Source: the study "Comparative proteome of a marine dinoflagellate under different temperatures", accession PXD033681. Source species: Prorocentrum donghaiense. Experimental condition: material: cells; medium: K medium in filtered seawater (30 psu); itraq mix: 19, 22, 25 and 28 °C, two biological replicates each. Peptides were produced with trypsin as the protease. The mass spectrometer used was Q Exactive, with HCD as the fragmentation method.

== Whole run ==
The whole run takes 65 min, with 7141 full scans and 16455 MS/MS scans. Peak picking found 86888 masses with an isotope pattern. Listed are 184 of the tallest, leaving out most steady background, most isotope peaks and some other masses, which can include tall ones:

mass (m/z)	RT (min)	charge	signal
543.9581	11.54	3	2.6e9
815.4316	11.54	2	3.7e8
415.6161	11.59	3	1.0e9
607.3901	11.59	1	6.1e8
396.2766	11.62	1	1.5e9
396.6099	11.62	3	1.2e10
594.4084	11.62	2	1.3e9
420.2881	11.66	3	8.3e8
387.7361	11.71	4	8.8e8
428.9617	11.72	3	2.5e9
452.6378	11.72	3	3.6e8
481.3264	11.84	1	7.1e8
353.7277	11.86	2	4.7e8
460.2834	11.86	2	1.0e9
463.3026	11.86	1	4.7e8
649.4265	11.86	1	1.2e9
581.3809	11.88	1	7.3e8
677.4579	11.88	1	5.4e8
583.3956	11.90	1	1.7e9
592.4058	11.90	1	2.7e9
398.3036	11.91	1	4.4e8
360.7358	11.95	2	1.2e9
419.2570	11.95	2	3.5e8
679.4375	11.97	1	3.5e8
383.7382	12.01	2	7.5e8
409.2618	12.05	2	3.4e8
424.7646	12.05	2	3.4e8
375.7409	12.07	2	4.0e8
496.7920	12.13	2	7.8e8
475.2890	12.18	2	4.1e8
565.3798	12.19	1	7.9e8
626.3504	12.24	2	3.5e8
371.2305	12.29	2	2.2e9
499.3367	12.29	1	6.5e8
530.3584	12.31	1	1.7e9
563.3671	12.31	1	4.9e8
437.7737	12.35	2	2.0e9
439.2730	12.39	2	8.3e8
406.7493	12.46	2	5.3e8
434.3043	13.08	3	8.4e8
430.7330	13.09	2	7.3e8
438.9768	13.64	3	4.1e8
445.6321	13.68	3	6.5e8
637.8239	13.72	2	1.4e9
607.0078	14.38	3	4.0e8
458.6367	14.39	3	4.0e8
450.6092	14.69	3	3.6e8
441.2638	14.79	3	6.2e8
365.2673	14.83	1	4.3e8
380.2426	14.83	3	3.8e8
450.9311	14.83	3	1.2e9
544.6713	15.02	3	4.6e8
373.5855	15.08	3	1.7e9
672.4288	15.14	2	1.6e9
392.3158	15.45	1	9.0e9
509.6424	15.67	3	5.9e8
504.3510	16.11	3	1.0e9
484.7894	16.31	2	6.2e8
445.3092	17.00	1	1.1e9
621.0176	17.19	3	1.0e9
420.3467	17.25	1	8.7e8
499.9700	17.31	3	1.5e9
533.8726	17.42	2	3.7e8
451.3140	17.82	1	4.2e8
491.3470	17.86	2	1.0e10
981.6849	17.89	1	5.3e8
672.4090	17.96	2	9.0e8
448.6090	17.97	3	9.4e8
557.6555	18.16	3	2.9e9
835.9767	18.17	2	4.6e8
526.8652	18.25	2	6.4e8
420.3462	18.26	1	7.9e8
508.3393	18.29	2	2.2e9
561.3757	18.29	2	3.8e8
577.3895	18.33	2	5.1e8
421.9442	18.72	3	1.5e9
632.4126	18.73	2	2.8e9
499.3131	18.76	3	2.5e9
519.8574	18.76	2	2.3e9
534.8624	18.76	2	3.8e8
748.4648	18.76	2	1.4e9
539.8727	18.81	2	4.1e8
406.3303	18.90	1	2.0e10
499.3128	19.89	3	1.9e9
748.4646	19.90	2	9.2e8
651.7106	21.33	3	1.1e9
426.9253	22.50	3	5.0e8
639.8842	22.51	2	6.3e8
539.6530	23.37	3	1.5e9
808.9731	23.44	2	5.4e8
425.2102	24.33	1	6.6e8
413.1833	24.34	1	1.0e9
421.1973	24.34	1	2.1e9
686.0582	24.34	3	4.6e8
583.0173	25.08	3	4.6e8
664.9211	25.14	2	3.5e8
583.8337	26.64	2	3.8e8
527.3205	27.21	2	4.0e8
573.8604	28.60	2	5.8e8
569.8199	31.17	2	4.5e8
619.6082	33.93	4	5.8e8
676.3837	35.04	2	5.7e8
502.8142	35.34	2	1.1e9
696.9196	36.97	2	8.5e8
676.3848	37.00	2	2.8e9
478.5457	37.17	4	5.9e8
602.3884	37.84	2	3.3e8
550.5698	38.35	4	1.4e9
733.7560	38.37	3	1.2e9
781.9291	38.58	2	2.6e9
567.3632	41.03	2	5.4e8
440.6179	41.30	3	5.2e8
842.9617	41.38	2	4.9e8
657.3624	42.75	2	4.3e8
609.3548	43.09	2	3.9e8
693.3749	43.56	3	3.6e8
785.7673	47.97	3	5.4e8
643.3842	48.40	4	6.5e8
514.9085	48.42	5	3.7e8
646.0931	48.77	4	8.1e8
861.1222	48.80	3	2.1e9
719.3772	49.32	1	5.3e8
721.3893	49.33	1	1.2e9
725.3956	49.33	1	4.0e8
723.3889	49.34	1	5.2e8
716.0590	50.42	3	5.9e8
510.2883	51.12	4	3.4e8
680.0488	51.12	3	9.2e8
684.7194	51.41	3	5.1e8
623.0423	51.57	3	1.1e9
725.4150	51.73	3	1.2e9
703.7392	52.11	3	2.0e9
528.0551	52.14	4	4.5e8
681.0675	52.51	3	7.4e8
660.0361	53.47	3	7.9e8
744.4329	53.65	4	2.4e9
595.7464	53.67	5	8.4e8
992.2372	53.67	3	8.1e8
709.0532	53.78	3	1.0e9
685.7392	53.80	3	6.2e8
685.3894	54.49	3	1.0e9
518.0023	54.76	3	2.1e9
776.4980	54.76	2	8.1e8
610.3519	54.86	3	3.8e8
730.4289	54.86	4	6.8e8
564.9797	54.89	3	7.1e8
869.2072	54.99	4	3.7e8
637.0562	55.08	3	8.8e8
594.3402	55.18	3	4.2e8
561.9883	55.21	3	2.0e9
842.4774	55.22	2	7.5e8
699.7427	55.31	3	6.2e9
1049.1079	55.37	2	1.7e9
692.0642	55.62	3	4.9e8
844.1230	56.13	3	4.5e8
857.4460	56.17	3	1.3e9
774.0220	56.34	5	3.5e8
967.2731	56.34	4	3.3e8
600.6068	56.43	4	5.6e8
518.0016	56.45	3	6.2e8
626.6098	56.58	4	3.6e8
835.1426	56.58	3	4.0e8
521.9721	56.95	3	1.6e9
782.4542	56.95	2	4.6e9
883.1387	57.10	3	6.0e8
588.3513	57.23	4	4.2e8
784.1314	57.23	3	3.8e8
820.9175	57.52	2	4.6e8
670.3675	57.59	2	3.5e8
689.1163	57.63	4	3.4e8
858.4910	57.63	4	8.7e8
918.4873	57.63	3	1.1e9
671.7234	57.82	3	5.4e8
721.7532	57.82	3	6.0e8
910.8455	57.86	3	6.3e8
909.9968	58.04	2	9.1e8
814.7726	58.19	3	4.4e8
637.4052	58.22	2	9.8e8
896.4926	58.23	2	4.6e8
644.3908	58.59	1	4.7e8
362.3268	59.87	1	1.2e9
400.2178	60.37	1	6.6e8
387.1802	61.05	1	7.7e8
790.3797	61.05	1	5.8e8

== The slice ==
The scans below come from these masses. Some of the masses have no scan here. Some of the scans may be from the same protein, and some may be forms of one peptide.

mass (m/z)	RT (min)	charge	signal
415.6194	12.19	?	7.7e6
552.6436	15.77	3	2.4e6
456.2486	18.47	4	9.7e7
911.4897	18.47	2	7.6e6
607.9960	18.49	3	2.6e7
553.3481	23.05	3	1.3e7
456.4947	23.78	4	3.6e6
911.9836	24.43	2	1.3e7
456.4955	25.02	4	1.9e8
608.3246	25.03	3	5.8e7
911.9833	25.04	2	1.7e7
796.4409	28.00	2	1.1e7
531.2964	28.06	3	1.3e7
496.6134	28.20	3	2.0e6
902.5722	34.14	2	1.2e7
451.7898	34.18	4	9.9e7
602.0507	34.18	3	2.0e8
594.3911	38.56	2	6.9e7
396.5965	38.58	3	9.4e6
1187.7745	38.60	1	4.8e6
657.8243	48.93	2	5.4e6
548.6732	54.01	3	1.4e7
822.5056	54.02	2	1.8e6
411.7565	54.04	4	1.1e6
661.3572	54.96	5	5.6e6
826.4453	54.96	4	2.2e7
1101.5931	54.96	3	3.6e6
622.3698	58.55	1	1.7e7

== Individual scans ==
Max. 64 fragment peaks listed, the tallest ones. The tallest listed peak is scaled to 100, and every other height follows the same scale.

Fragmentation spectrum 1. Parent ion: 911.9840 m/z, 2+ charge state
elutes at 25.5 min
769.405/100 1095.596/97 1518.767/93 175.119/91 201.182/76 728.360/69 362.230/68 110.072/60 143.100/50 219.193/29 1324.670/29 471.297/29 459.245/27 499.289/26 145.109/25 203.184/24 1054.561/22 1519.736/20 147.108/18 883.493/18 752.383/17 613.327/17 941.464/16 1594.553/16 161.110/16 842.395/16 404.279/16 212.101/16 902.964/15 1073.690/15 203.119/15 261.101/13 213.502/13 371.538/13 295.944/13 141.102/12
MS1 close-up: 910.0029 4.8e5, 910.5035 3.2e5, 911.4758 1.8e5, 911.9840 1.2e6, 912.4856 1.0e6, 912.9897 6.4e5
Match: (itraq8)-GHGGN(deam)NVIPNVHFR
Confidence: secure, 99%
From: 60S ribosomal protein L13 (PCOR1329_LOCUS23270, A0ABN9RSD9, Prorocentrum cordatum)
Annotated peaks:
* 110.07 = imm(H)
* 175.12 = y1
* 212.10 = internal PN
* 362.23 = b1
* 459.25 = y3
* 471.30 = a2
* 499.29 = b2
* 613.33 = b4
* 728.36 = b5
* 752.38 = y6-NH3
* 769.41 = y6
* 842.40 = b6
* 902.96 = precursor-H2O^2+
* 941.46 = b7
* 1054.56 = b8
* 1095.60 = y9
* 1324.67 = y12

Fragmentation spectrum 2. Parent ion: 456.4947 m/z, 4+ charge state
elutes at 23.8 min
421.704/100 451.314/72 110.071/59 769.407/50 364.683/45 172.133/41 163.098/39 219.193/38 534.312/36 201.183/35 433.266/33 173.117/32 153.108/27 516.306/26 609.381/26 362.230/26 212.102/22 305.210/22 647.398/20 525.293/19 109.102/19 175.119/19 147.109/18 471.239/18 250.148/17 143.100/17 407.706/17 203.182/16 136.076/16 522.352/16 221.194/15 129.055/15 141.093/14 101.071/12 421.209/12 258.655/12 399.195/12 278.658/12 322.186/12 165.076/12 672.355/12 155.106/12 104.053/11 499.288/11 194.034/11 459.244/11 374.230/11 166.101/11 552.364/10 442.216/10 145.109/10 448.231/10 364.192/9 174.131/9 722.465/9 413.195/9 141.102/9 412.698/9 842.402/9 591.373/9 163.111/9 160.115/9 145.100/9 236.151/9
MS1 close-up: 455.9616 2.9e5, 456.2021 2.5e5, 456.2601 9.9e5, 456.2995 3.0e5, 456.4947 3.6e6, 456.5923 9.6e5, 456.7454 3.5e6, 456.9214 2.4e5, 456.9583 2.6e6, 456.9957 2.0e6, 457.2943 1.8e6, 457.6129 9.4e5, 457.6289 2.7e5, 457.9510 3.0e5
Match: (itraq8)-GHGGN(deam)NVIPNVHFR
Confidence: uncertain, 50%
Competing matches: (itraq8)-GHGGNN(deam)VIPNVHFR, uncertain, 50%
Positional isomers that this scan does not fully resolve.
From: 60S ribosomal protein L13 (PCOR1329_LOCUS23270, A0ABN9RSD9, Prorocentrum cordatum)
Annotated peaks for the first candidate:
* 110.07 = imm(H)
* 175.12 = y1
* 250.15 = b2^2+
* 278.66 = b3^2+
* 305.21 = cleaved tag
* 322.19 = y2
* 362.23 = b1
* 364.68 = b5^2+
* 412.70 = b6-H2O^2+
* 413.20 = b6-NH3^2+
* 421.70 = b6^2+
* 442.22 = y3-NH3
* 448.23 = internal PNVH
* 459.24 = y3
* 471.24 = b7^2+
* 499.29 = b2
* 672.36 = y5
* 769.41 = y6
* 842.40 = b6

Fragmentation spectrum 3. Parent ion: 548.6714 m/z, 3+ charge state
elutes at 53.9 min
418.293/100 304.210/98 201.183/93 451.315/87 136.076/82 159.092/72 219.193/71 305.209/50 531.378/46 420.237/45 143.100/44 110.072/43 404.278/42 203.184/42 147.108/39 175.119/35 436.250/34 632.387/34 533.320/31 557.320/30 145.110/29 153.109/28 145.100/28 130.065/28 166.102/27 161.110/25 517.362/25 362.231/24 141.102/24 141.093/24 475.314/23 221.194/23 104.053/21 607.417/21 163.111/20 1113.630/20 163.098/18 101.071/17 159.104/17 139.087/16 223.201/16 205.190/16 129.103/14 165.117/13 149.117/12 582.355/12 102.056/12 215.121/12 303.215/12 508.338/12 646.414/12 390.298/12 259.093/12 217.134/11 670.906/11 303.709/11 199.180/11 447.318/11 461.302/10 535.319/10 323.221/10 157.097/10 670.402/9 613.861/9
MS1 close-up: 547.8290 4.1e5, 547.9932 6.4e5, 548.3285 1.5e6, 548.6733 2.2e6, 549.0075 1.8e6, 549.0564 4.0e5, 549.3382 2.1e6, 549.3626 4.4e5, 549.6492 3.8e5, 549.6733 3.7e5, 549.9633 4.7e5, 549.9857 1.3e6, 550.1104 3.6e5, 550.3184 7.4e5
Match: (itraq8)-LLPFFDK(itraq8)R
Confidence: probable, 90%
From: 40S ribosomal protein S6 (PCOR1329_LOCUS43724, A0ABN9TZ32, Prorocentrum cordatum)
Annotated peaks:
* 175.12 = y1
* 304.21 = y2^2+
* 305.21 = cleaved tag
* 390.30 = a1
* 418.29 = b1
* 531.38 = b2
* 557.32 = y6^2+
* 607.42 = y2
* 613.86 = y7^2+
* 1113.63 = y6

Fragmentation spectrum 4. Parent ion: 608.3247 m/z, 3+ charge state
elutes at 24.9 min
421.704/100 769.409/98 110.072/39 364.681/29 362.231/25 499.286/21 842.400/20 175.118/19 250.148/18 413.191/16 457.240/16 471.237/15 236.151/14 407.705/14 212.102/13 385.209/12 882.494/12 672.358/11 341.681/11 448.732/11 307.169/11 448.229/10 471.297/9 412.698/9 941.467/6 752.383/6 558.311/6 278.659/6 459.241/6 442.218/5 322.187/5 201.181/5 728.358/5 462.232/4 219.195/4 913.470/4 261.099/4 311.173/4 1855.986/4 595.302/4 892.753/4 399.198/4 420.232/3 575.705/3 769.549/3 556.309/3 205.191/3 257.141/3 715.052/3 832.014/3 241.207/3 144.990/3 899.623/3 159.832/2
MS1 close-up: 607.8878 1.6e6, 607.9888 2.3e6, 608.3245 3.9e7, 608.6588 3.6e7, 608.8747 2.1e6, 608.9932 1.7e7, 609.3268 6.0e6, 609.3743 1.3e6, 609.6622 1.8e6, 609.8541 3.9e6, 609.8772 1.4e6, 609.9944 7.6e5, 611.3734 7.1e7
Same neutral mass as scan 1, in a different charge state. Recurring here: scan 1's b1, b2, b5, b6, b7, y1, y3 and y6.
Match: (itraq8)-GHGGN(deam)NVIPNVHFR
Confidence: secure, 98%
From: 60S ribosomal protein L13 (PCOR1329_LOCUS23270, A0ABN9RSD9, Prorocentrum cordatum)
Annotated peaks:
* 110.07 = imm(H)
* 175.12 = y1
* 212.10 = internal PN
* 250.15 = b2^2+
* 278.66 = b3^2+
* 307.17 = b4^2+
* 322.19 = y2
* 362.23 = b1
* 364.68 = b5^2+
* 385.21 = y6^2+
* 412.70 = b6-H2O^2+
* 413.19 = b6-NH3^2+
* 421.70 = b6^2+
* 442.22 = y3-NH3
* 448.23 = internal PNVH
* 459.24 = y3
* 462.23 = b7-H2O^2+
* 471.24 = b7^2+
* 471.30 = a2
* 499.29 = b2
* 556.31 = b3
* 558.31 = y4
* 672.36 = y5
* 728.36 = b5
* 752.38 = y6-NH3
* 769.41 = y6
* 842.40 = b6
* 882.49 = y7
* 913.47 = a7
* 941.47 = b7

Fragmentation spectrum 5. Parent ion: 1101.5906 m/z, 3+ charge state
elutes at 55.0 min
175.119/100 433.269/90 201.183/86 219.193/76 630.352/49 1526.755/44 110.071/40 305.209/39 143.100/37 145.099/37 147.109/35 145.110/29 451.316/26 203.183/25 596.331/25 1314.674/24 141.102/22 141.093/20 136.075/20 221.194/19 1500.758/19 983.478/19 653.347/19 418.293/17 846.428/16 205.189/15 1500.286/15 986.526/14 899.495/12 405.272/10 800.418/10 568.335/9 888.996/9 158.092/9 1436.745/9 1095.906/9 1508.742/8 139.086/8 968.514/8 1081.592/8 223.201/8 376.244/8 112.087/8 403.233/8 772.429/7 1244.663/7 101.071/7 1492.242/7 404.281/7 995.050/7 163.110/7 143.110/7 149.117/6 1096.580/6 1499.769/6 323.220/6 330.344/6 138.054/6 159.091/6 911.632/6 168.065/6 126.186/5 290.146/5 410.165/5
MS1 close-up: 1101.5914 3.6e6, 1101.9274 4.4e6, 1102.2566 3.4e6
Match: (itraq8)-QYGFVSITSGK(itraq8)PDAFLHTDNILDR
Confidence: secure, 99%
From: CSD domain-containing protein (PCOR1329_LOCUS16692, A0ABN9R257, Prorocentrum cordatum)
Annotated peaks:
* 101.07 = imm(Q)
* 110.07 = imm(H)
* 112.09 = imm(R-NH3)
* 136.08 = imm(Y)
* 158.09 = y1-NH3
* 175.12 = y1
* 290.15 = y2
* 305.21 = cleaved tag
* 403.23 = y3
* 405.27 = a1
* 433.27 = b1
* 568.34 = a2
* 596.33 = b2
* 630.35 = y5
* 653.35 = b3
* 772.43 = a4
* 800.42 = b4
* 846.43 = y7
* 889.00 = b11^2+
* 899.50 = b5
* 968.51 = b6-H2O
* 983.48 = y8
* 986.53 = b6
* 995.05 = b13^2+
* 1081.59 = b7-H2O
* 1095.91 = precursor-NH3^3+
* 1096.58 = y9
* 1314.67 = y11
* 1508.74 = y13-H2O
* 1526.76 = y13

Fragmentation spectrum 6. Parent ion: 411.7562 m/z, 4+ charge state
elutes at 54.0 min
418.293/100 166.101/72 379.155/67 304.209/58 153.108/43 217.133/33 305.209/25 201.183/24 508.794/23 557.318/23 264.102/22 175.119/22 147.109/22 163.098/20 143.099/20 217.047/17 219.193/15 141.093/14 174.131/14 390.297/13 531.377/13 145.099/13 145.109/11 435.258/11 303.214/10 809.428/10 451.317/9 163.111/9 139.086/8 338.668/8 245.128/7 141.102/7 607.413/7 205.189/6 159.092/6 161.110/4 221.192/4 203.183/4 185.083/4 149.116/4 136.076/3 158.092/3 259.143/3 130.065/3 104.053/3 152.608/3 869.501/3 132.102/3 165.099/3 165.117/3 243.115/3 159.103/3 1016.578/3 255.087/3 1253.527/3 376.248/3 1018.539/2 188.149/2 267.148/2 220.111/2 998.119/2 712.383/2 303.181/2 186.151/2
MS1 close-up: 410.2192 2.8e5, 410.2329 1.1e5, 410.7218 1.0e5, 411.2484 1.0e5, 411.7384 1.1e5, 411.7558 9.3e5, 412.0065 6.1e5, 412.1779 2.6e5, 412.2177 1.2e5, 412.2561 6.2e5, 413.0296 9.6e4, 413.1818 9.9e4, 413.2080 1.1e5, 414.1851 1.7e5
Same neutral mass as scan 3, at another charge and at about the same time. Recurring here: that scan's b1, b2, y1, y2, y2^2+ and y6^2+.
Match: (itraq8)-LLPFFDK(itraq8)R
Confidence: secure, 99%
From: 40S ribosomal protein S6 (PCOR1329_LOCUS43724, A0ABN9TZ32, Prorocentrum cordatum)
Annotated peaks:
* 158.09 = y1-NH3
* 175.12 = y1
* 304.21 = y2^2+
* 305.21 = cleaved tag
* 390.30 = a1
* 418.29 = b1
* 435.26 = y4^2+
* 508.79 = y5^2+
* 531.38 = b2
* 557.32 = y6^2+
* 607.41 = y2
* 869.50 = y4
* 1016.58 = y5

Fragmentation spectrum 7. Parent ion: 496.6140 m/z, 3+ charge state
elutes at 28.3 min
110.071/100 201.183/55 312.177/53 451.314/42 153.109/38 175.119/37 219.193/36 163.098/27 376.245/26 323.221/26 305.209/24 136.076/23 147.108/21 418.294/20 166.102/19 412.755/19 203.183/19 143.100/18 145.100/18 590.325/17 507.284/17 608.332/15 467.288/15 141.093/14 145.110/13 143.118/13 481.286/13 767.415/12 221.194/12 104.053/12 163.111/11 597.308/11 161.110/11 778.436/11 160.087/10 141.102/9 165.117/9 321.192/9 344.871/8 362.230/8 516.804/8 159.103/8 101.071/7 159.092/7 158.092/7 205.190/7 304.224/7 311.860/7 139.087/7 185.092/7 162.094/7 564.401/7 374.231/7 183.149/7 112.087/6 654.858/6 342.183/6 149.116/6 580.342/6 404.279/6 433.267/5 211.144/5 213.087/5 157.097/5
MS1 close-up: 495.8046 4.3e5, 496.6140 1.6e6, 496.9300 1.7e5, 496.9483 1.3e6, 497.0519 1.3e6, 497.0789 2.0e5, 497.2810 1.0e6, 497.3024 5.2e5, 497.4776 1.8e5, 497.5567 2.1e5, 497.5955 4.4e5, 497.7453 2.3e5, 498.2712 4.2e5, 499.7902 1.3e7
Match: (itraq8)-AMTIGIAVDHR
Confidence: secure, 99%
From: 60S ribosomal protein L13 (PCOR1329_LOCUS23270, A0ABN9RSD9, Prorocentrum cordatum)
Annotated peaks:
* 104.05 = imm(M)
* 110.07 = imm(H)
* 112.09 = imm(R-NH3)
* 158.09 = y1-NH3
* 175.12 = y1
* 305.21 = cleaved tag
* 312.18 = y2
* 376.25 = b1
* 507.28 = b2
* 580.34 = a3
* 590.33 = b3-H2O
* 597.31 = y5
* 608.33 = b3
* 767.42 = y7
* 778.44 = b5

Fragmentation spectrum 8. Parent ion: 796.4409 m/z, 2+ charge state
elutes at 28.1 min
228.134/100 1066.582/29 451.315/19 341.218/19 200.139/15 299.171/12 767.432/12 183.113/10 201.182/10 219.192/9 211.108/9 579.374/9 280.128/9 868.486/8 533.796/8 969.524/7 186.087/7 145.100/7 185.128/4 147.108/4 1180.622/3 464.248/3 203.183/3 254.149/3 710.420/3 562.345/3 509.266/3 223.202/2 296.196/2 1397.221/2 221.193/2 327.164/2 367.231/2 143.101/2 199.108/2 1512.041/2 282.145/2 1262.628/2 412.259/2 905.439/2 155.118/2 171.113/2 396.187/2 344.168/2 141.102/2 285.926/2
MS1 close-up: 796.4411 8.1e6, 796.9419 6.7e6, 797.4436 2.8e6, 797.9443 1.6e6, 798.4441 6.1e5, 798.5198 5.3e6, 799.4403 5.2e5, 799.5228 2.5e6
Match: LNIANPTTGMQK(itraq8)
Confidence: secure, 99%
From: 40S ribosomal protein S6 (PCOR1329_LOCUS43724, A0ABN9TZ32, Prorocentrum cordatum)
Annotated peaks:
* 171.11 = internal PT-CO
* 185.13 = internal IA
* 186.09 = internal AN
* 199.11 = internal PT
* 200.14 = a2
* 211.11 = b2-NH3
* 228.13 = b2
* 299.17 = internal NIA
* 341.22 = b3
* 412.26 = b4
* 451.32 = y1
* 509.27 = b5-NH3
* 533.80 = y7^2+
* 562.35 = y2-NH3
* 579.37 = y2
* 710.42 = y3
* 767.43 = y4
* 868.49 = y5
* 969.52 = y6
* 1066.58 = y7
* 1180.62 = y8

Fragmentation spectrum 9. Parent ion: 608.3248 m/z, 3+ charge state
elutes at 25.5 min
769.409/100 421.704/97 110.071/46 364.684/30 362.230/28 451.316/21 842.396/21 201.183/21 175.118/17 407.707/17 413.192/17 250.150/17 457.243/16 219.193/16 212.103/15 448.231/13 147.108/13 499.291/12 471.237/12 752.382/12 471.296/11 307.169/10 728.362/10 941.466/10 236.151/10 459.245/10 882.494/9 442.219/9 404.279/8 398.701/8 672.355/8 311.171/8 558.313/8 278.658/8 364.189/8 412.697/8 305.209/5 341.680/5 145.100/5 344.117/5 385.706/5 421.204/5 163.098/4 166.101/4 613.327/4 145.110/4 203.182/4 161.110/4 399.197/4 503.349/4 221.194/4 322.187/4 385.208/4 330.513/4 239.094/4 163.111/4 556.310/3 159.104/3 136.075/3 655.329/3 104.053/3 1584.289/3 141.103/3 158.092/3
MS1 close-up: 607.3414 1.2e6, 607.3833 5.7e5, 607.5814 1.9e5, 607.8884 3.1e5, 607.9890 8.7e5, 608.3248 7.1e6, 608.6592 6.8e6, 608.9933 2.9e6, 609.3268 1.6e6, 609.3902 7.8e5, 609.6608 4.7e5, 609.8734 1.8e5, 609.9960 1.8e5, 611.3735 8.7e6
Same precursor as scan 4. Shared peaks include that scan's y1, y2, y3, y4, y5, y6, y6^2+ and y7.
Match: (itraq8)-GHGGN(deam)NVIPNVHFR
Confidence: probable, 90%
Competing matches: (itraq8)-GHGGNN(deam)VIPNVHFR, outside chance, 10%
Positional isomers that this scan does not fully resolve.
From: 60S ribosomal protein L13 (PCOR1329_LOCUS23270, A0ABN9RSD9, Prorocentrum cordatum)
Annotated peaks for the first candidate:
* 110.07 = imm(H)
* 158.09 = y1-NH3
* 175.12 = y1
* 212.10 = internal PN
* 250.15 = b2^2+
* 278.66 = b3^2+
* 305.21 = cleaved tag
* 307.17 = b4^2+
* 311.17 = internal PNV
* 322.19 = y2
* 344.12 = internal GGN(deam)N
* 362.23 = b1
* 364.68 = b5^2+
* 385.21 = y6^2+
* 412.70 = b6-H2O^2+
* 413.19 = b6-NH3^2+
* 421.70 = b6^2+
* 442.22 = y3-NH3
* 448.23 = internal PNVH
* 459.25 = y3
* 471.24 = b7^2+
* 471.30 = a2
* 499.29 = b2
* 556.31 = b3
* 558.31 = y4
* 613.33 = b4
* 655.33 = y5-NH3
* 672.36 = y5
* 728.36 = b5
* 752.38 = y6-NH3
* 769.41 = y6
* 842.40 = b6
* 882.49 = y7
* 941.47 = b7

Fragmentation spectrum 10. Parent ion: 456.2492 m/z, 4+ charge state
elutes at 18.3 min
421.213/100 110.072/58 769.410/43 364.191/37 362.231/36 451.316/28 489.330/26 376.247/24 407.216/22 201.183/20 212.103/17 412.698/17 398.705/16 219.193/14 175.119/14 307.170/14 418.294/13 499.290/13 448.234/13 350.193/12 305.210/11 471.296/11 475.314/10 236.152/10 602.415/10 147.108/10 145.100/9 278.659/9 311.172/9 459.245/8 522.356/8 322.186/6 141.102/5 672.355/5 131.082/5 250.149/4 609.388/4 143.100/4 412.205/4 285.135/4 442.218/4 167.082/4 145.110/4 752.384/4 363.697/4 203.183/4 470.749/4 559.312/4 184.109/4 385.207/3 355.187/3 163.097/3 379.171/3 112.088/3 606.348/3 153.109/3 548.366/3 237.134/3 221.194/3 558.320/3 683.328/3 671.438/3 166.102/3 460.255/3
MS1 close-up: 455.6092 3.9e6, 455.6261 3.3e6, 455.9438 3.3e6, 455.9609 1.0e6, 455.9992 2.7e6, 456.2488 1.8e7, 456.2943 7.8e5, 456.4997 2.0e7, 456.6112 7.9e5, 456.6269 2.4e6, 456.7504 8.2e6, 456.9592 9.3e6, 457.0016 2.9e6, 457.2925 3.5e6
Relative to scan 4, this peptide measures about 0.98 Da lighter. Shared peaks include scan 4's b4^2+, y1, y2, y3, y4, y5, y6 and y6^2+. Moved by the same mass, divided by the ion's charge: that scan's b5^2+ to 364.19, b6^2+ to 421.21, b7^2+ to 470.75.
Match: (itraq8)-GHGGNNVIPNVHFR
Confidence: secure, 99%
From: 60S ribosomal protein L13 (PCOR1329_LOCUS23270, A0ABN9RSD9, Prorocentrum cordatum)
Annotated peaks:
* 110.07 = imm(H)
* 112.09 = imm(R-NH3)
* 175.12 = y1
* 184.11 = internal PN-CO
* 212.10 = internal PN
* 237.13 = internal VH
* 250.15 = b2^2+
* 278.66 = b3^2+
* 285.14 = internal HF
* 305.21 = cleaved tag
* 307.17 = b4^2+
* 311.17 = internal PNV
* 322.19 = y2
* 355.19 = b5-H2O^2+
* 362.23 = b1
* 364.19 = b5^2+
* 385.21 = y6^2+
* 412.21 = b6-H2O^2+
* 412.70 = b6-NH3^2+
* 421.21 = b6^2+
* 442.22 = y3-NH3
* 459.25 = y3
* 470.75 = b7^2+
* 471.30 = a2
* 499.29 = b2
* 558.32 = y4
* 672.36 = y5
* 752.38 = y6-NH3
* 769.41 = y6

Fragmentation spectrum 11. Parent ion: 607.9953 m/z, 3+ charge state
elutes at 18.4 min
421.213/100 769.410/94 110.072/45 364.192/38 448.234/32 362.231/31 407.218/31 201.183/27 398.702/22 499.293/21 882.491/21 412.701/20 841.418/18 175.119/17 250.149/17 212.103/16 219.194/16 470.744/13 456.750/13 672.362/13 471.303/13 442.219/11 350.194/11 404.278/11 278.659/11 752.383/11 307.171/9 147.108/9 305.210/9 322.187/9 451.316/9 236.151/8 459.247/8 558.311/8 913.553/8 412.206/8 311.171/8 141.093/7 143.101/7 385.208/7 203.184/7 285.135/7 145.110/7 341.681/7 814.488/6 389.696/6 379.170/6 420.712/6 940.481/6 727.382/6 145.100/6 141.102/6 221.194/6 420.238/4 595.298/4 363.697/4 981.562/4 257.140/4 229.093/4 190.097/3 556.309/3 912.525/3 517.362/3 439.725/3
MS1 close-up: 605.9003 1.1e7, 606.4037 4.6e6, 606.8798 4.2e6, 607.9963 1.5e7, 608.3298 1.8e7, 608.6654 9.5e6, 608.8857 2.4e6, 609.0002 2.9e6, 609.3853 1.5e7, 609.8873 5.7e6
The same neutral mass as scan 10, at another charge and at about the same time. Recurring here: scan 10's b7^2+, y1, y2, y3, y4, y5, y6 and y6^2+.
Match: (itraq8)-GHGGNNVIPNVHFR
Confidence: secure, 99%
From: 60S ribosomal protein L13 (PCOR1329_LOCUS23270, A0ABN9RSD9, Prorocentrum cordatum)
Annotated peaks:
* 110.07 = imm(H)
* 175.12 = y1
* 212.10 = internal PN
* 229.09 = internal NN
* 250.15 = b2^2+
* 257.14 = internal HF-CO
* 278.66 = b3^2+
* 285.14 = internal HF
* 305.21 = cleaved tag
* 307.17 = b4^2+
* 311.17 = internal PNV
* 322.19 = y2
* 362.23 = b1
* 364.19 = b5^2+
* 385.21 = y6^2+
* 412.21 = b6-H2O^2+
* 412.70 = b6-NH3^2+
* 421.21 = b6^2+
* 442.22 = y3-NH3
* 459.25 = y3
* 470.74 = b7^2+
* 471.30 = a2
* 499.29 = b2
* 556.31 = b3
* 558.31 = y4
* 595.30 = internal PNVHF
* 672.36 = y5
* 727.38 = b5
* 752.38 = y6-NH3
* 769.41 = y6
* 841.42 = b6
* 882.49 = y7
* 940.48 = b7
* 981.56 = y8

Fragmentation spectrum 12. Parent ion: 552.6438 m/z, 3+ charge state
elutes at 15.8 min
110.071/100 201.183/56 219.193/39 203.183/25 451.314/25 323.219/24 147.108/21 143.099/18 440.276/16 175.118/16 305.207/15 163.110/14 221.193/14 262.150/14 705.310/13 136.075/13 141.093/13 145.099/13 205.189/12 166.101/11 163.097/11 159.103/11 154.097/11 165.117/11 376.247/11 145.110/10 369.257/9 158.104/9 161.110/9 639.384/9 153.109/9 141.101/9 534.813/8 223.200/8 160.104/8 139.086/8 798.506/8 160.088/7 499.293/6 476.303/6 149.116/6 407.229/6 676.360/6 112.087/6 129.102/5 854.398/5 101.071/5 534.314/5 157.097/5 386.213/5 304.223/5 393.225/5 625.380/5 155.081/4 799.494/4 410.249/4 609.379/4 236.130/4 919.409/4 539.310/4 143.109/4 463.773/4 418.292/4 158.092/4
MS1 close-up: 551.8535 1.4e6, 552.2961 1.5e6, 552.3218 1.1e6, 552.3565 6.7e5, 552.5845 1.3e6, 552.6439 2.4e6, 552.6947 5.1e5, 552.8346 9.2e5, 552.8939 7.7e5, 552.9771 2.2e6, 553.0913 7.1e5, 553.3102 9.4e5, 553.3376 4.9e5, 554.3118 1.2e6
Match: (itraq8)-K(itraq8)VN(deam)GMMGPGR
Confidence: uncertain, 40%
From: 60S ribosomal protein L13 (PCOR1329_LOCUS23270, A0ABN9RSD9, Prorocentrum cordatum), if the peptide is right
Annotated peaks:
* 112.09 = imm(R-NH3)
* 158.09 = y1-NH3
* 175.12 = y1
* 369.26 = b1^2+
* 386.21 = y4
* 476.30 = b3^2+
* 705.31 = y7
* 919.41 = y9

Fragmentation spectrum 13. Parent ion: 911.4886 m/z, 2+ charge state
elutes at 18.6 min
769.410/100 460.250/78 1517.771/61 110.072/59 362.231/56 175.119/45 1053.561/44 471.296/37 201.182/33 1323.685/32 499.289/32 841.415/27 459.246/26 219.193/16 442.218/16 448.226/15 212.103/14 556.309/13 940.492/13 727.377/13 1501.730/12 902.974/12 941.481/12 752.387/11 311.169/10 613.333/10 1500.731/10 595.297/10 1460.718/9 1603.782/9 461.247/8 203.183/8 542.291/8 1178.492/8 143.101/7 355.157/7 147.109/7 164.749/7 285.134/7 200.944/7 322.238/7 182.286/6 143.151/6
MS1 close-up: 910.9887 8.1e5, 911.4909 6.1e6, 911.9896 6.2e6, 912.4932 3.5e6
The same neutral mass as scan 11, at another charge and at about the same time. Shared peaks include that scan's b2, b3, b5, b6, b7, y1, y3 and y6.
Match: (itraq8)-GHGGNNVIPNVHFR
Confidence: secure, 99%
From: 60S ribosomal protein L13 (PCOR1329_LOCUS23270, A0ABN9RSD9, Prorocentrum cordatum)
Annotated peaks:
* 110.07 = imm(H)
* 175.12 = y1
* 212.10 = internal PN
* 285.13 = internal HF
* 311.17 = internal PNV
* 362.23 = b1
* 442.22 = y3-NH3
* 448.23 = internal PNVH
* 459.25 = y3
* 471.30 = a2
* 499.29 = b2
* 556.31 = b3
* 595.30 = internal PNVHF
* 613.33 = b4
* 727.38 = b5
* 752.39 = y6-NH3
* 769.41 = y6
* 841.42 = b6
* 902.97 = precursor-NH3^2+
* 940.49 = b7
* 1053.56 = b8
* 1323.69 = y12

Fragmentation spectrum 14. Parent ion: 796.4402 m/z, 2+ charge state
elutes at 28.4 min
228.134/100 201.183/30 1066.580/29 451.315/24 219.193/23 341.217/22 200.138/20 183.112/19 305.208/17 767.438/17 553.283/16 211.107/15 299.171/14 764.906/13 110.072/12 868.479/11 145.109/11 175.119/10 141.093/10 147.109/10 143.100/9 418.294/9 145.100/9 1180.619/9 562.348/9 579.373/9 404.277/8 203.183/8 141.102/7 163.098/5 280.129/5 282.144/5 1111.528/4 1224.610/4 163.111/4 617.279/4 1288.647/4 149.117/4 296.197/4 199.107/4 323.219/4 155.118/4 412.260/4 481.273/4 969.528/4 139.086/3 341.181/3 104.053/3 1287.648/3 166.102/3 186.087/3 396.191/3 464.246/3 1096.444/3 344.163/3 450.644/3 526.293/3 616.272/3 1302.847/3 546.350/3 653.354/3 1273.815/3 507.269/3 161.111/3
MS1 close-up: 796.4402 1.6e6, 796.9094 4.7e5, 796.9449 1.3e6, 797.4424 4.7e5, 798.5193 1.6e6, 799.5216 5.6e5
Same precursor as scan 8 and at about the same time. Shared peaks include scan 8's b3, y1, y2, y4, y5, y6, y7 and y8.
Match: LNIANPTTGMQK(itraq8)
Confidence: secure, 99%
From: 40S ribosomal protein S6 (PCOR1329_LOCUS43724, A0ABN9TZ32, Prorocentrum cordatum)
Annotated peaks:
* 104.05 = imm(M)
* 186.09 = internal AN
* 199.11 = internal PT
* 200.14 = a2
* 211.11 = b2-NH3
* 228.13 = b2
* 299.17 = internal NIA
* 305.21 = cleaved tag
* 341.22 = b3
* 451.32 = y1
* 526.29 = b5
* 562.35 = y2-NH3
* 579.37 = y2
* 616.27 = internal PTTGMQ
* 767.44 = y4
* 868.48 = y5
* 969.53 = y6
* 1066.58 = y7
* 1180.62 = y8

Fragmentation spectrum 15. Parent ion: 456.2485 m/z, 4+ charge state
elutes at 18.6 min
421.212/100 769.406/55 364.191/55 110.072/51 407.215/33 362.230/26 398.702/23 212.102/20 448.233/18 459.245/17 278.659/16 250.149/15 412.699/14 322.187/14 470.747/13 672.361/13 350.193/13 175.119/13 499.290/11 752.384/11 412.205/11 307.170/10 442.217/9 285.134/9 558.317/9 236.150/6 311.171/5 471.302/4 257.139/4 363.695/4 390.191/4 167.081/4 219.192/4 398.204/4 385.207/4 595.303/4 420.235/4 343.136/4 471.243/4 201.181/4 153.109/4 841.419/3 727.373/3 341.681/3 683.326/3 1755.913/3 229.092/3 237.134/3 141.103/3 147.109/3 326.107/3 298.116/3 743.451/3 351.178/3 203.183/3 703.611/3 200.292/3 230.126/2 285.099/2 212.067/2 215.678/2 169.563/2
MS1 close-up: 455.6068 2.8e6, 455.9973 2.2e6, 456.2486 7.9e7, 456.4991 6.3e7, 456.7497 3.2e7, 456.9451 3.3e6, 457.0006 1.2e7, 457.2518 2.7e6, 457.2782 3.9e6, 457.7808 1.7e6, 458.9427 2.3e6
Same neutral mass as scan 11, in a different charge state and at about the same time. The peaks in common include that scan's b7^2+, y1, y2, y3, y4, y5, y6 and y6^2+.
Match: (itraq8)-GHGGNNVIPNVHFR
Confidence: secure, 99%
From: 60S ribosomal protein L13 (PCOR1329_LOCUS23270, A0ABN9RSD9, Prorocentrum cordatum)
Annotated peaks:
* 110.07 = imm(H)
* 175.12 = y1
* 212.10 = internal PN
* 229.09 = internal NN
* 230.13 = y3^2+
* 237.13 = internal VH
* 250.15 = b2^2+
* 257.14 = y6^3+
* 278.66 = b3^2+
* 285.13 = internal HF
* 307.17 = b4^2+
* 311.17 = internal PNV
* 322.19 = y2
* 343.14 = internal GGNN
* 351.18 = internal NVH
* 362.23 = b1
* 364.19 = b5^2+
* 385.21 = y6^2+
* 412.21 = b6-H2O^2+
* 412.70 = b6-NH3^2+
* 421.21 = b6^2+
* 442.22 = y3-NH3
* 459.25 = y3
* 470.75 = b7^2+
* 471.30 = a2
* 499.29 = b2
* 558.32 = y4
* 672.36 = y5
* 727.37 = b5
* 752.38 = y6-NH3
* 769.41 = y6
* 841.42 = b6

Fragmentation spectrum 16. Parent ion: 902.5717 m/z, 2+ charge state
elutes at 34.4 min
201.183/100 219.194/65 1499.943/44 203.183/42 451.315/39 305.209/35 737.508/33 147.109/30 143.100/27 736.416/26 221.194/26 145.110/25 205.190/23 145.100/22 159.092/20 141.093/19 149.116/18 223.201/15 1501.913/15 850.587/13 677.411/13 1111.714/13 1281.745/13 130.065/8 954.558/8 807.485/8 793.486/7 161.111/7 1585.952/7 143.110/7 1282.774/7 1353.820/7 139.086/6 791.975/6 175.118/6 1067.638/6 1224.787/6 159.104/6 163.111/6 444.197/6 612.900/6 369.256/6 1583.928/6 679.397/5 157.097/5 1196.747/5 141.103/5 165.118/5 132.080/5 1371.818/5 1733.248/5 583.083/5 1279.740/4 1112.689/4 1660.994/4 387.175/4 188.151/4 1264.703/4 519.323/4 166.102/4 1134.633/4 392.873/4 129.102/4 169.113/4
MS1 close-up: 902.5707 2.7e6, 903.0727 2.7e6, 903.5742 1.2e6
Match: (itraq8)-K(itraq8)LFNLEK(itraq8)
Confidence: probable, 95%
From: 40S ribosomal protein S6 (PCOR1329_LOCUS43724, A0ABN9TZ32, Prorocentrum cordatum)
Annotated peaks:
* 305.21 = cleaved tag
* 451.32 = y1
* 612.90 = b5^2+
* 677.41 = b6^2+
* 737.51 = b1
* 807.49 = y4
* 850.59 = b2
* 954.56 = y5
* 1067.64 = y6
* 1111.71 = b4
* 1224.79 = b5
* 1353.82 = b6

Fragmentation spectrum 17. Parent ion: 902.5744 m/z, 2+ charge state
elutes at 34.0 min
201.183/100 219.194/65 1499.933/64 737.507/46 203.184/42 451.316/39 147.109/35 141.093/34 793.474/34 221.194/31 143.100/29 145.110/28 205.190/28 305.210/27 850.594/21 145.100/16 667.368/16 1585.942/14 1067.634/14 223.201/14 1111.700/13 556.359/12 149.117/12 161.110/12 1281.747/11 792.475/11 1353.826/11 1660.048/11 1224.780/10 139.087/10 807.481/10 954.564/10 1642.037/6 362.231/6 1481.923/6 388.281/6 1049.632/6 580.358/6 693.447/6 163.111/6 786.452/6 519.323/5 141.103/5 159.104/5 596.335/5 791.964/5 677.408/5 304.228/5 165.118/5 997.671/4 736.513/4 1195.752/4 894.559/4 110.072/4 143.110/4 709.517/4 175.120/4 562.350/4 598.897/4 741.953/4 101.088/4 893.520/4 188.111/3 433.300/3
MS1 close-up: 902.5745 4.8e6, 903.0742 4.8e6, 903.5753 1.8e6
Same precursor as scan 16 and at about the same time. Shared peaks include that scan's b4, b5, b6, b6^2+, y1, y4, y5 and y6.
Match: (itraq8)-K(itraq8)LFNLEK(itraq8)
Confidence: probable, 95%
From: 40S ribosomal protein S6 (PCOR1329_LOCUS43724, A0ABN9TZ32, Prorocentrum cordatum)
Annotated peaks:
* 305.21 = cleaved tag
* 451.32 = y1
* 556.36 = b4^2+
* 562.35 = y2-H2O
* 580.36 = y2
* 677.41 = b6^2+
* 693.45 = y3
* 709.52 = a1
* 737.51 = b1
* 807.48 = y4
* 850.59 = b2
* 954.56 = y5
* 997.67 = b3
* 1049.63 = y6-H2O
* 1067.63 = y6
* 1111.70 = b4
* 1224.78 = b5
* 1353.83 = b6

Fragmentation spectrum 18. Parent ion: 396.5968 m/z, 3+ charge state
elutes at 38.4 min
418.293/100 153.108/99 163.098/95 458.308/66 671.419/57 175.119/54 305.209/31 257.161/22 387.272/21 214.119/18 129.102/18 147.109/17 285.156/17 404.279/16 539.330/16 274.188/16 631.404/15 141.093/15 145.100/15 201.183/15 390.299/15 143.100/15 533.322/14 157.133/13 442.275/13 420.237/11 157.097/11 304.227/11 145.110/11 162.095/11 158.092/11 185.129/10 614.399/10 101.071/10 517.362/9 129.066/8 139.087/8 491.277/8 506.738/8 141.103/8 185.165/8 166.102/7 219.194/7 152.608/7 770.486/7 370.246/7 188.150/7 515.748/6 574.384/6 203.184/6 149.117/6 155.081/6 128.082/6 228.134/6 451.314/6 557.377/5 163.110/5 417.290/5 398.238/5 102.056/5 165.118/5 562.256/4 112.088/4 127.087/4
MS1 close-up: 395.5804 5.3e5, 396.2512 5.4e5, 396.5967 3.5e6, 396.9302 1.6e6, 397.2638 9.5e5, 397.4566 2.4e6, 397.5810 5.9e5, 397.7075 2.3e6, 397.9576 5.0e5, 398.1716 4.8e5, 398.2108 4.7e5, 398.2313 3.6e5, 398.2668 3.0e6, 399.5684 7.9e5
Match: (itraq8)-LVGGVAIVR
Confidence: secure, 99%
From: Chaperonin 60 (PCOR1329_LOCUS58563, A0ABN9VJ78, Prorocentrum cordatum)
Annotated peaks:
* 112.09 = imm(R-NH3)
* 158.09 = y1-NH3
* 175.12 = y1
* 214.12 = internal VGG
* 228.13 = internal GVA
* 257.16 = y2-NH3
* 274.19 = y2
* 285.16 = internal GGVA
* 370.25 = y3-NH3
* 387.27 = y3
* 390.30 = a1
* 418.29 = b1
* 458.31 = y4
* 517.36 = b2
* 557.38 = y5
* 574.38 = b3
* 614.40 = y6
* 631.40 = b4
* 671.42 = y7
* 770.49 = y8

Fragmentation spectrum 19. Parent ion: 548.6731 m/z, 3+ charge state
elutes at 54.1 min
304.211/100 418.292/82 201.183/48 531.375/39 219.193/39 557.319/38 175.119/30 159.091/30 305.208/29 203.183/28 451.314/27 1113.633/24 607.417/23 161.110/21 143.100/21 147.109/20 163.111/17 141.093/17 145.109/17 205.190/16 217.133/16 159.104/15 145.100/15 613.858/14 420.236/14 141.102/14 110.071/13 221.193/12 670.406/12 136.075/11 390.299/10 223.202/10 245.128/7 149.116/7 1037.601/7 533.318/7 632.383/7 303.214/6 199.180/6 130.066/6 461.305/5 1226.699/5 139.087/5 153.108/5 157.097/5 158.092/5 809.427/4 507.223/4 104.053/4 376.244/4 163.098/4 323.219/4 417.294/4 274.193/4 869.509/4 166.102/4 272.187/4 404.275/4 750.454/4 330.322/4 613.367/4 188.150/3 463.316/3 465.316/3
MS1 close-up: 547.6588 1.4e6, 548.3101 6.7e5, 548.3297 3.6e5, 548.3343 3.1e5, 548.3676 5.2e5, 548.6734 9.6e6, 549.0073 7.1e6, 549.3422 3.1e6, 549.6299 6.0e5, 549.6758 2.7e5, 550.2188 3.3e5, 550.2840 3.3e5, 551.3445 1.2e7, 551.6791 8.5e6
Same neutral mass as scan 6, in a different charge state and at about the same time. Recurring here: scan 6's b1, b2, y1, y2, y2^2+, y4 and y6^2+.
Match: (itraq8)-LLPFFDK(itraq8)R
Confidence: probable, 95%
From: 40S ribosomal protein S6 (PCOR1329_LOCUS43724, A0ABN9TZ32, Prorocentrum cordatum)
Annotated peaks:
* 158.09 = y1-NH3
* 175.12 = y1
* 304.21 = y2^2+
* 305.21 = cleaved tag
* 390.30 = a1
* 418.29 = b1
* 507.22 = internal PFFD
* 531.38 = b2
* 557.32 = y6^2+
* 607.42 = y2
* 613.86 = y7^2+
* 869.51 = y4
* 1037.60 = b6
* 1113.63 = y6
* 1226.70 = y7

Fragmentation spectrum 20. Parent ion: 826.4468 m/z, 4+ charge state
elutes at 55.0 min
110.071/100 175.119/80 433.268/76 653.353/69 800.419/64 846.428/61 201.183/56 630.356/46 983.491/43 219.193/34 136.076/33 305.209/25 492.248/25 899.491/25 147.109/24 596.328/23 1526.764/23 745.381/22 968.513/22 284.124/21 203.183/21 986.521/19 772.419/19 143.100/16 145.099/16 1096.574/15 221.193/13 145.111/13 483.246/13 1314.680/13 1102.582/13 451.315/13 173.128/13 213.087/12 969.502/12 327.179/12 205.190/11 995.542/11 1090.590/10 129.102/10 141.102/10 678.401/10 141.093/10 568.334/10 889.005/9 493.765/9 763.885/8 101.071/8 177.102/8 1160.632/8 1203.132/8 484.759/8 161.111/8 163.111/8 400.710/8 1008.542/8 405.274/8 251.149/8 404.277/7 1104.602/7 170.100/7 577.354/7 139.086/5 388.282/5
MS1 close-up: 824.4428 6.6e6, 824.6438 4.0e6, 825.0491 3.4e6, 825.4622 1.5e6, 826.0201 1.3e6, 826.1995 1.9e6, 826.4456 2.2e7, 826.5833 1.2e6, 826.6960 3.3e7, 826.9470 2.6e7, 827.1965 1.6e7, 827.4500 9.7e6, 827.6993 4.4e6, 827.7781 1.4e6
The same neutral mass as scan 5, at another charge and at about the same time. Shared peaks include scan 5's b11^2+, y1, y5, y7, y8, y9, y11 and y13.
Match: (itraq8)-QYGFVSITSGK(itraq8)PDAFLHTDNILDR
Confidence: secure, 99%
From: CSD domain-containing protein (PCOR1329_LOCUS16692, A0ABN9R257, Prorocentrum cordatum)
Annotated peaks:
* 101.07 = imm(Q)
* 110.07 = imm(H)
* 136.08 = imm(Y)
* 175.12 = y1
* 213.09 = internal PD
* 251.15 = internal LH
* 284.12 = internal PDA
* 405.27 = a1
* 433.27 = b1
* 483.25 = y8-H2O^2+
* 492.25 = y8^2+
* 568.33 = a2
* 596.33 = b2
* 630.36 = y5
* 653.35 = b3
* 745.38 = y6
* 763.89 = y13^2+
* 800.42 = b4
* 846.43 = y7
* 889.01 = b11^2+
* 899.49 = b5
* 968.51 = b6-H2O
* 969.50 = b6-NH3
* 983.49 = y8
* 986.52 = b6
* 1008.54 = y15^2+
* 1096.57 = y9
* 1102.58 = y17^2+
* 1160.63 = b16^2+
* 1314.68 = y11
* 1526.76 = y13

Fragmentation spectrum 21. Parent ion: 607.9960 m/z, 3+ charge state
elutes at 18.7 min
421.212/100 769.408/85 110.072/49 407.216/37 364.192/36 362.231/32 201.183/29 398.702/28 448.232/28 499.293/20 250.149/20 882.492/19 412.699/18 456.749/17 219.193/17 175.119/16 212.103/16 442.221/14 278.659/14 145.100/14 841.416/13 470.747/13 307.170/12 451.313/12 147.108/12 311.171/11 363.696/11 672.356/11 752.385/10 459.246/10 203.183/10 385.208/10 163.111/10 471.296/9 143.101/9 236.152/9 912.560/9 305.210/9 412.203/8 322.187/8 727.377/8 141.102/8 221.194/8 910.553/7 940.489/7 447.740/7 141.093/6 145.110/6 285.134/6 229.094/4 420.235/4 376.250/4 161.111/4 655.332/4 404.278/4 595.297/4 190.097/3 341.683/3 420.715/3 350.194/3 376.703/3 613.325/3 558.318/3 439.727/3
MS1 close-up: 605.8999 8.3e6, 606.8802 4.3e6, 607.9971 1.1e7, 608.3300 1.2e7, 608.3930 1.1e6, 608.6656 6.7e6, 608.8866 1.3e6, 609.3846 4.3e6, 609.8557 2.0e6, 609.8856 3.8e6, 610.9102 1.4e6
Same neutral mass as scan 15, in a different charge state and at about the same time. Shared peaks include that scan's b7^2+, y1, y2, y3, y4, y5, y6 and y6^2+.
Match: (itraq8)-GHGGNNVIPNVHFR
Confidence: secure, 99%
From: 60S ribosomal protein L13 (PCOR1329_LOCUS23270, A0ABN9RSD9, Prorocentrum cordatum)
Annotated peaks:
* 110.07 = imm(H)
* 175.12 = y1
* 212.10 = internal PN
* 229.09 = internal NN
* 250.15 = b2^2+
* 278.66 = b3^2+
* 285.13 = internal HF
* 305.21 = cleaved tag
* 307.17 = b4^2+
* 311.17 = internal PNV
* 322.19 = y2
* 362.23 = b1
* 364.19 = b5^2+
* 385.21 = y6^2+
* 412.20 = b6-H2O^2+
* 412.70 = b6-NH3^2+
* 421.21 = b6^2+
* 442.22 = y3-NH3
* 448.23 = internal PNVH
* 459.25 = y3
* 470.75 = b7^2+
* 471.30 = a2
* 499.29 = b2
* 558.32 = y4
* 595.30 = internal PNVHF
* 613.33 = b4
* 655.33 = y5-NH3
* 672.36 = y5
* 727.38 = b5
* 752.39 = y6-NH3
* 769.41 = y6
* 841.42 = b6
* 882.49 = y7
* 940.49 = b7

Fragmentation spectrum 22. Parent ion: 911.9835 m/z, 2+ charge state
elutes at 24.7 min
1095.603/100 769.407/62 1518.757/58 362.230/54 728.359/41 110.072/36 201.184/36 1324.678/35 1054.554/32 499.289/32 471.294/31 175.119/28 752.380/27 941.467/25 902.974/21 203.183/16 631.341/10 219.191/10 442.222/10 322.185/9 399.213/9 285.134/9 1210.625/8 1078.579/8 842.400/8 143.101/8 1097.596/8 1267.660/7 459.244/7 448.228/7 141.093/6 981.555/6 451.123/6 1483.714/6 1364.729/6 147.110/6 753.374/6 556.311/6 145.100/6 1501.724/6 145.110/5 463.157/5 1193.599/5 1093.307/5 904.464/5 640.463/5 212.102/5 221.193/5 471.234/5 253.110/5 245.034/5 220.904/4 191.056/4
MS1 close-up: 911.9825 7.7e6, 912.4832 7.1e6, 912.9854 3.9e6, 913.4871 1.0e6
The same neutral mass as scan 9, at another charge. The peaks in common include scan 9's b5, b6, b7, b7^2+, y1, y2, y3 and y6.
Match: (itraq8)-GHGGN(deam)NVIPNVHFR
Confidence: secure, 99%
From: 60S ribosomal protein L13 (PCOR1329_LOCUS23270, A0ABN9RSD9, Prorocentrum cordatum)
Annotated peaks:
* 110.07 = imm(H)
* 175.12 = y1
* 212.10 = internal PN
* 285.13 = internal HF
* 322.19 = y2
* 362.23 = b1
* 442.22 = y3-NH3
* 448.23 = internal PNVH
* 459.24 = y3
* 471.23 = b7^2+
* 471.29 = a2
* 499.29 = b2
* 556.31 = b3
* 728.36 = b5
* 752.38 = y6-NH3
* 769.41 = y6
* 842.40 = b6
* 902.97 = precursor-H2O^2+
* 941.47 = b7
* 981.56 = y8
* 1054.55 = b8
* 1078.58 = y9-NH3
* 1095.60 = y9
* 1193.60 = y10-NH3
* 1210.63 = y10
* 1267.66 = y11
* 1324.68 = y12
* 1364.73 = b11

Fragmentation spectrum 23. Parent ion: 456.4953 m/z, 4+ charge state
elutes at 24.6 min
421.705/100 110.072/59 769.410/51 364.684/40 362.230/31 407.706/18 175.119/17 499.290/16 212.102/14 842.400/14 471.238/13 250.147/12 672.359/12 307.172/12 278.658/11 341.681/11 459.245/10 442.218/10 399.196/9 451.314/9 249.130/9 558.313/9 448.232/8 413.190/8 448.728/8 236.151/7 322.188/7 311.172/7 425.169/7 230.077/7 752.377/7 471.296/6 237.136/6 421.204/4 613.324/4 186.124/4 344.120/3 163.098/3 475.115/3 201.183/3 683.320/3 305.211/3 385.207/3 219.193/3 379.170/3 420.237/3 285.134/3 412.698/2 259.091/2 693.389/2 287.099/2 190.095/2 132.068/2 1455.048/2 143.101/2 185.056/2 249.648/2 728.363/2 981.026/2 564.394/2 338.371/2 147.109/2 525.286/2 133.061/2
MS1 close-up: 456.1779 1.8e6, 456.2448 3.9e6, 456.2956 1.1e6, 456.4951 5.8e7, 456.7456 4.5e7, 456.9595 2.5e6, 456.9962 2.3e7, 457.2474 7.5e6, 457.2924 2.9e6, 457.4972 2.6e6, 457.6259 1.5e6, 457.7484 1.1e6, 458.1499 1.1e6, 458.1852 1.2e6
Same neutral mass as scan 4, in a different charge state and at about the same time. Shared peaks include that scan's b7^2+, y1, y2, y3, y4, y5, y6 and y6^2+.
Match: (itraq8)-GHGGN(deam)NVIPNVHFR
Confidence: probable, 95%
From: 60S ribosomal protein L13 (PCOR1329_LOCUS23270, A0ABN9RSD9, Prorocentrum cordatum)
Annotated peaks:
* 110.07 = imm(H)
* 175.12 = y1
* 212.10 = internal PN
* 230.08 = internal N(deam)N
* 237.14 = internal VH
* 250.15 = b2^2+
* 278.66 = b3^2+
* 285.13 = internal HF
* 287.10 = internal GN(deam)N
* 305.21 = cleaved tag
* 307.17 = b4^2+
* 311.17 = internal PNV
* 322.19 = y2
* 344.12 = internal GGN(deam)N
* 362.23 = b1
* 364.68 = b5^2+
* 385.21 = y6^2+
* 412.70 = b6-H2O^2+
* 413.19 = b6-NH3^2+
* 421.71 = b6^2+
* 442.22 = y3-NH3
* 448.23 = internal PNVH
* 459.25 = y3
* 471.24 = b7^2+
* 471.30 = a2
* 499.29 = b2
* 558.31 = y4
* 613.32 = b4
* 672.36 = y5
* 728.36 = b5
* 752.38 = y6-NH3
* 769.41 = y6
* 842.40 = b6

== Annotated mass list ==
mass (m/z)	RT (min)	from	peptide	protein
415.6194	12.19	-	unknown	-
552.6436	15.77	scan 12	(itraq8)-K(itraq8)VN(deam)GMMGPGR (only a guess)	60S ribosomal protein L13 (A0ABN9RSD9), if the peptide is right
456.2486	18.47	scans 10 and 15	(itraq8)-GHGGNNVIPNVHFR	60S ribosomal protein L13 (A0ABN9RSD9)
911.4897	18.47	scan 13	(itraq8)-GHGGNNVIPNVHFR	60S ribosomal protein L13 (A0ABN9RSD9)
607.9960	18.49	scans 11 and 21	(itraq8)-GHGGNNVIPNVHFR	60S ribosomal protein L13 (A0ABN9RSD9)
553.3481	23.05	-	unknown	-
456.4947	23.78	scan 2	(itraq8)-GHGGN(deam)NVIPNVHFR (site uncertain)	60S ribosomal protein L13 (A0ABN9RSD9)
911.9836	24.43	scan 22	(itraq8)-GHGGN(deam)NVIPNVHFR	60S ribosomal protein L13 (A0ABN9RSD9)
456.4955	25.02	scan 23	(itraq8)-GHGGN(deam)NVIPNVHFR	60S ribosomal protein L13 (A0ABN9RSD9)
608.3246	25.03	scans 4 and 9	(itraq8)-GHGGN(deam)NVIPNVHFR	60S ribosomal protein L13 (A0ABN9RSD9)
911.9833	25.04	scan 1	(itraq8)-GHGGN(deam)NVIPNVHFR	60S ribosomal protein L13 (A0ABN9RSD9)
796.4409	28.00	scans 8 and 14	LNIANPTTGMQK(itraq8)	40S ribosomal protein S6 (A0ABN9TZ32)
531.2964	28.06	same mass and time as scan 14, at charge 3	LNIANPTTGMQK(itraq8)	40S ribosomal protein S6 (A0ABN9TZ32)
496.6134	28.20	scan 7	(itraq8)-AMTIGIAVDHR	60S ribosomal protein L13 (A0ABN9RSD9)
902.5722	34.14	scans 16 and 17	(itraq8)-K(itraq8)LFNLEK(itraq8)	40S ribosomal protein S6 (A0ABN9TZ32)
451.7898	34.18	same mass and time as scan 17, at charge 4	(itraq8)-K(itraq8)LFNLEK(itraq8)	40S ribosomal protein S6 (A0ABN9TZ32)
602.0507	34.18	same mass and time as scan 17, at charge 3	(itraq8)-K(itraq8)LFNLEK(itraq8)	40S ribosomal protein S6 (A0ABN9TZ32)
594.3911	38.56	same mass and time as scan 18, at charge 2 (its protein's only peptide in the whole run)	(itraq8)-LVGGVAIVR	Chaperonin 60 (A0ABN9VJ78) (rests on one peptide)
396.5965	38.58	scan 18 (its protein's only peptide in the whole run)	(itraq8)-LVGGVAIVR	Chaperonin 60 (A0ABN9VJ78) (rests on one peptide)
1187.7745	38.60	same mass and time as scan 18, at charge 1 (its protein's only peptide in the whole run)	(itraq8)-LVGGVAIVR	Chaperonin 60 (A0ABN9VJ78) (rests on one peptide)
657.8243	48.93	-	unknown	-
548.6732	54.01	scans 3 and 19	(itraq8)-LLPFFDK(itraq8)R	40S ribosomal protein S6 (A0ABN9TZ32)
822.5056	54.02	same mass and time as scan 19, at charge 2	(itraq8)-LLPFFDK(itraq8)R	40S ribosomal protein S6 (A0ABN9TZ32)
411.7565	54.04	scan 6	(itraq8)-LLPFFDK(itraq8)R	40S ribosomal protein S6 (A0ABN9TZ32)
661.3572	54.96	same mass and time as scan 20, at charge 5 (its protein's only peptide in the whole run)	(itraq8)-QYGFVSITSGK(itraq8)PDAFLHTDNILDR	CSD domain-containing protein (A0ABN9R257) (rests on one peptide)
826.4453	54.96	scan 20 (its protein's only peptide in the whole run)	(itraq8)-QYGFVSITSGK(itraq8)PDAFLHTDNILDR	CSD domain-containing protein (A0ABN9R257) (rests on one peptide)
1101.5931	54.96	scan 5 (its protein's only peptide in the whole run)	(itraq8)-QYGFVSITSGK(itraq8)PDAFLHTDNILDR	CSD domain-containing protein (A0ABN9R257) (rests on one peptide)
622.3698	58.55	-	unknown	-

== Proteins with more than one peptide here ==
- Scans 1, 2, 4, 7, 9, 10, 11, 13, 15, 21, 22 and 23: 2 peptides of 60S ribosomal protein L13 (PCOR1329_LOCUS23270, A0ABN9RSD9, Prorocentrum cordatum). These scans cover residues 29-42 and 127-137 of its 244 residues. Scan 12 may belong here too.
- Scans 3, 6, 8, 14, 16, 17 and 19: 3 peptides of 40S ribosomal protein S6 (PCOR1329_LOCUS43724, A0ABN9TZ32, Prorocentrum cordatum). These scans cover residues 3-14, 24-31 and 143-149 of its 235 residues.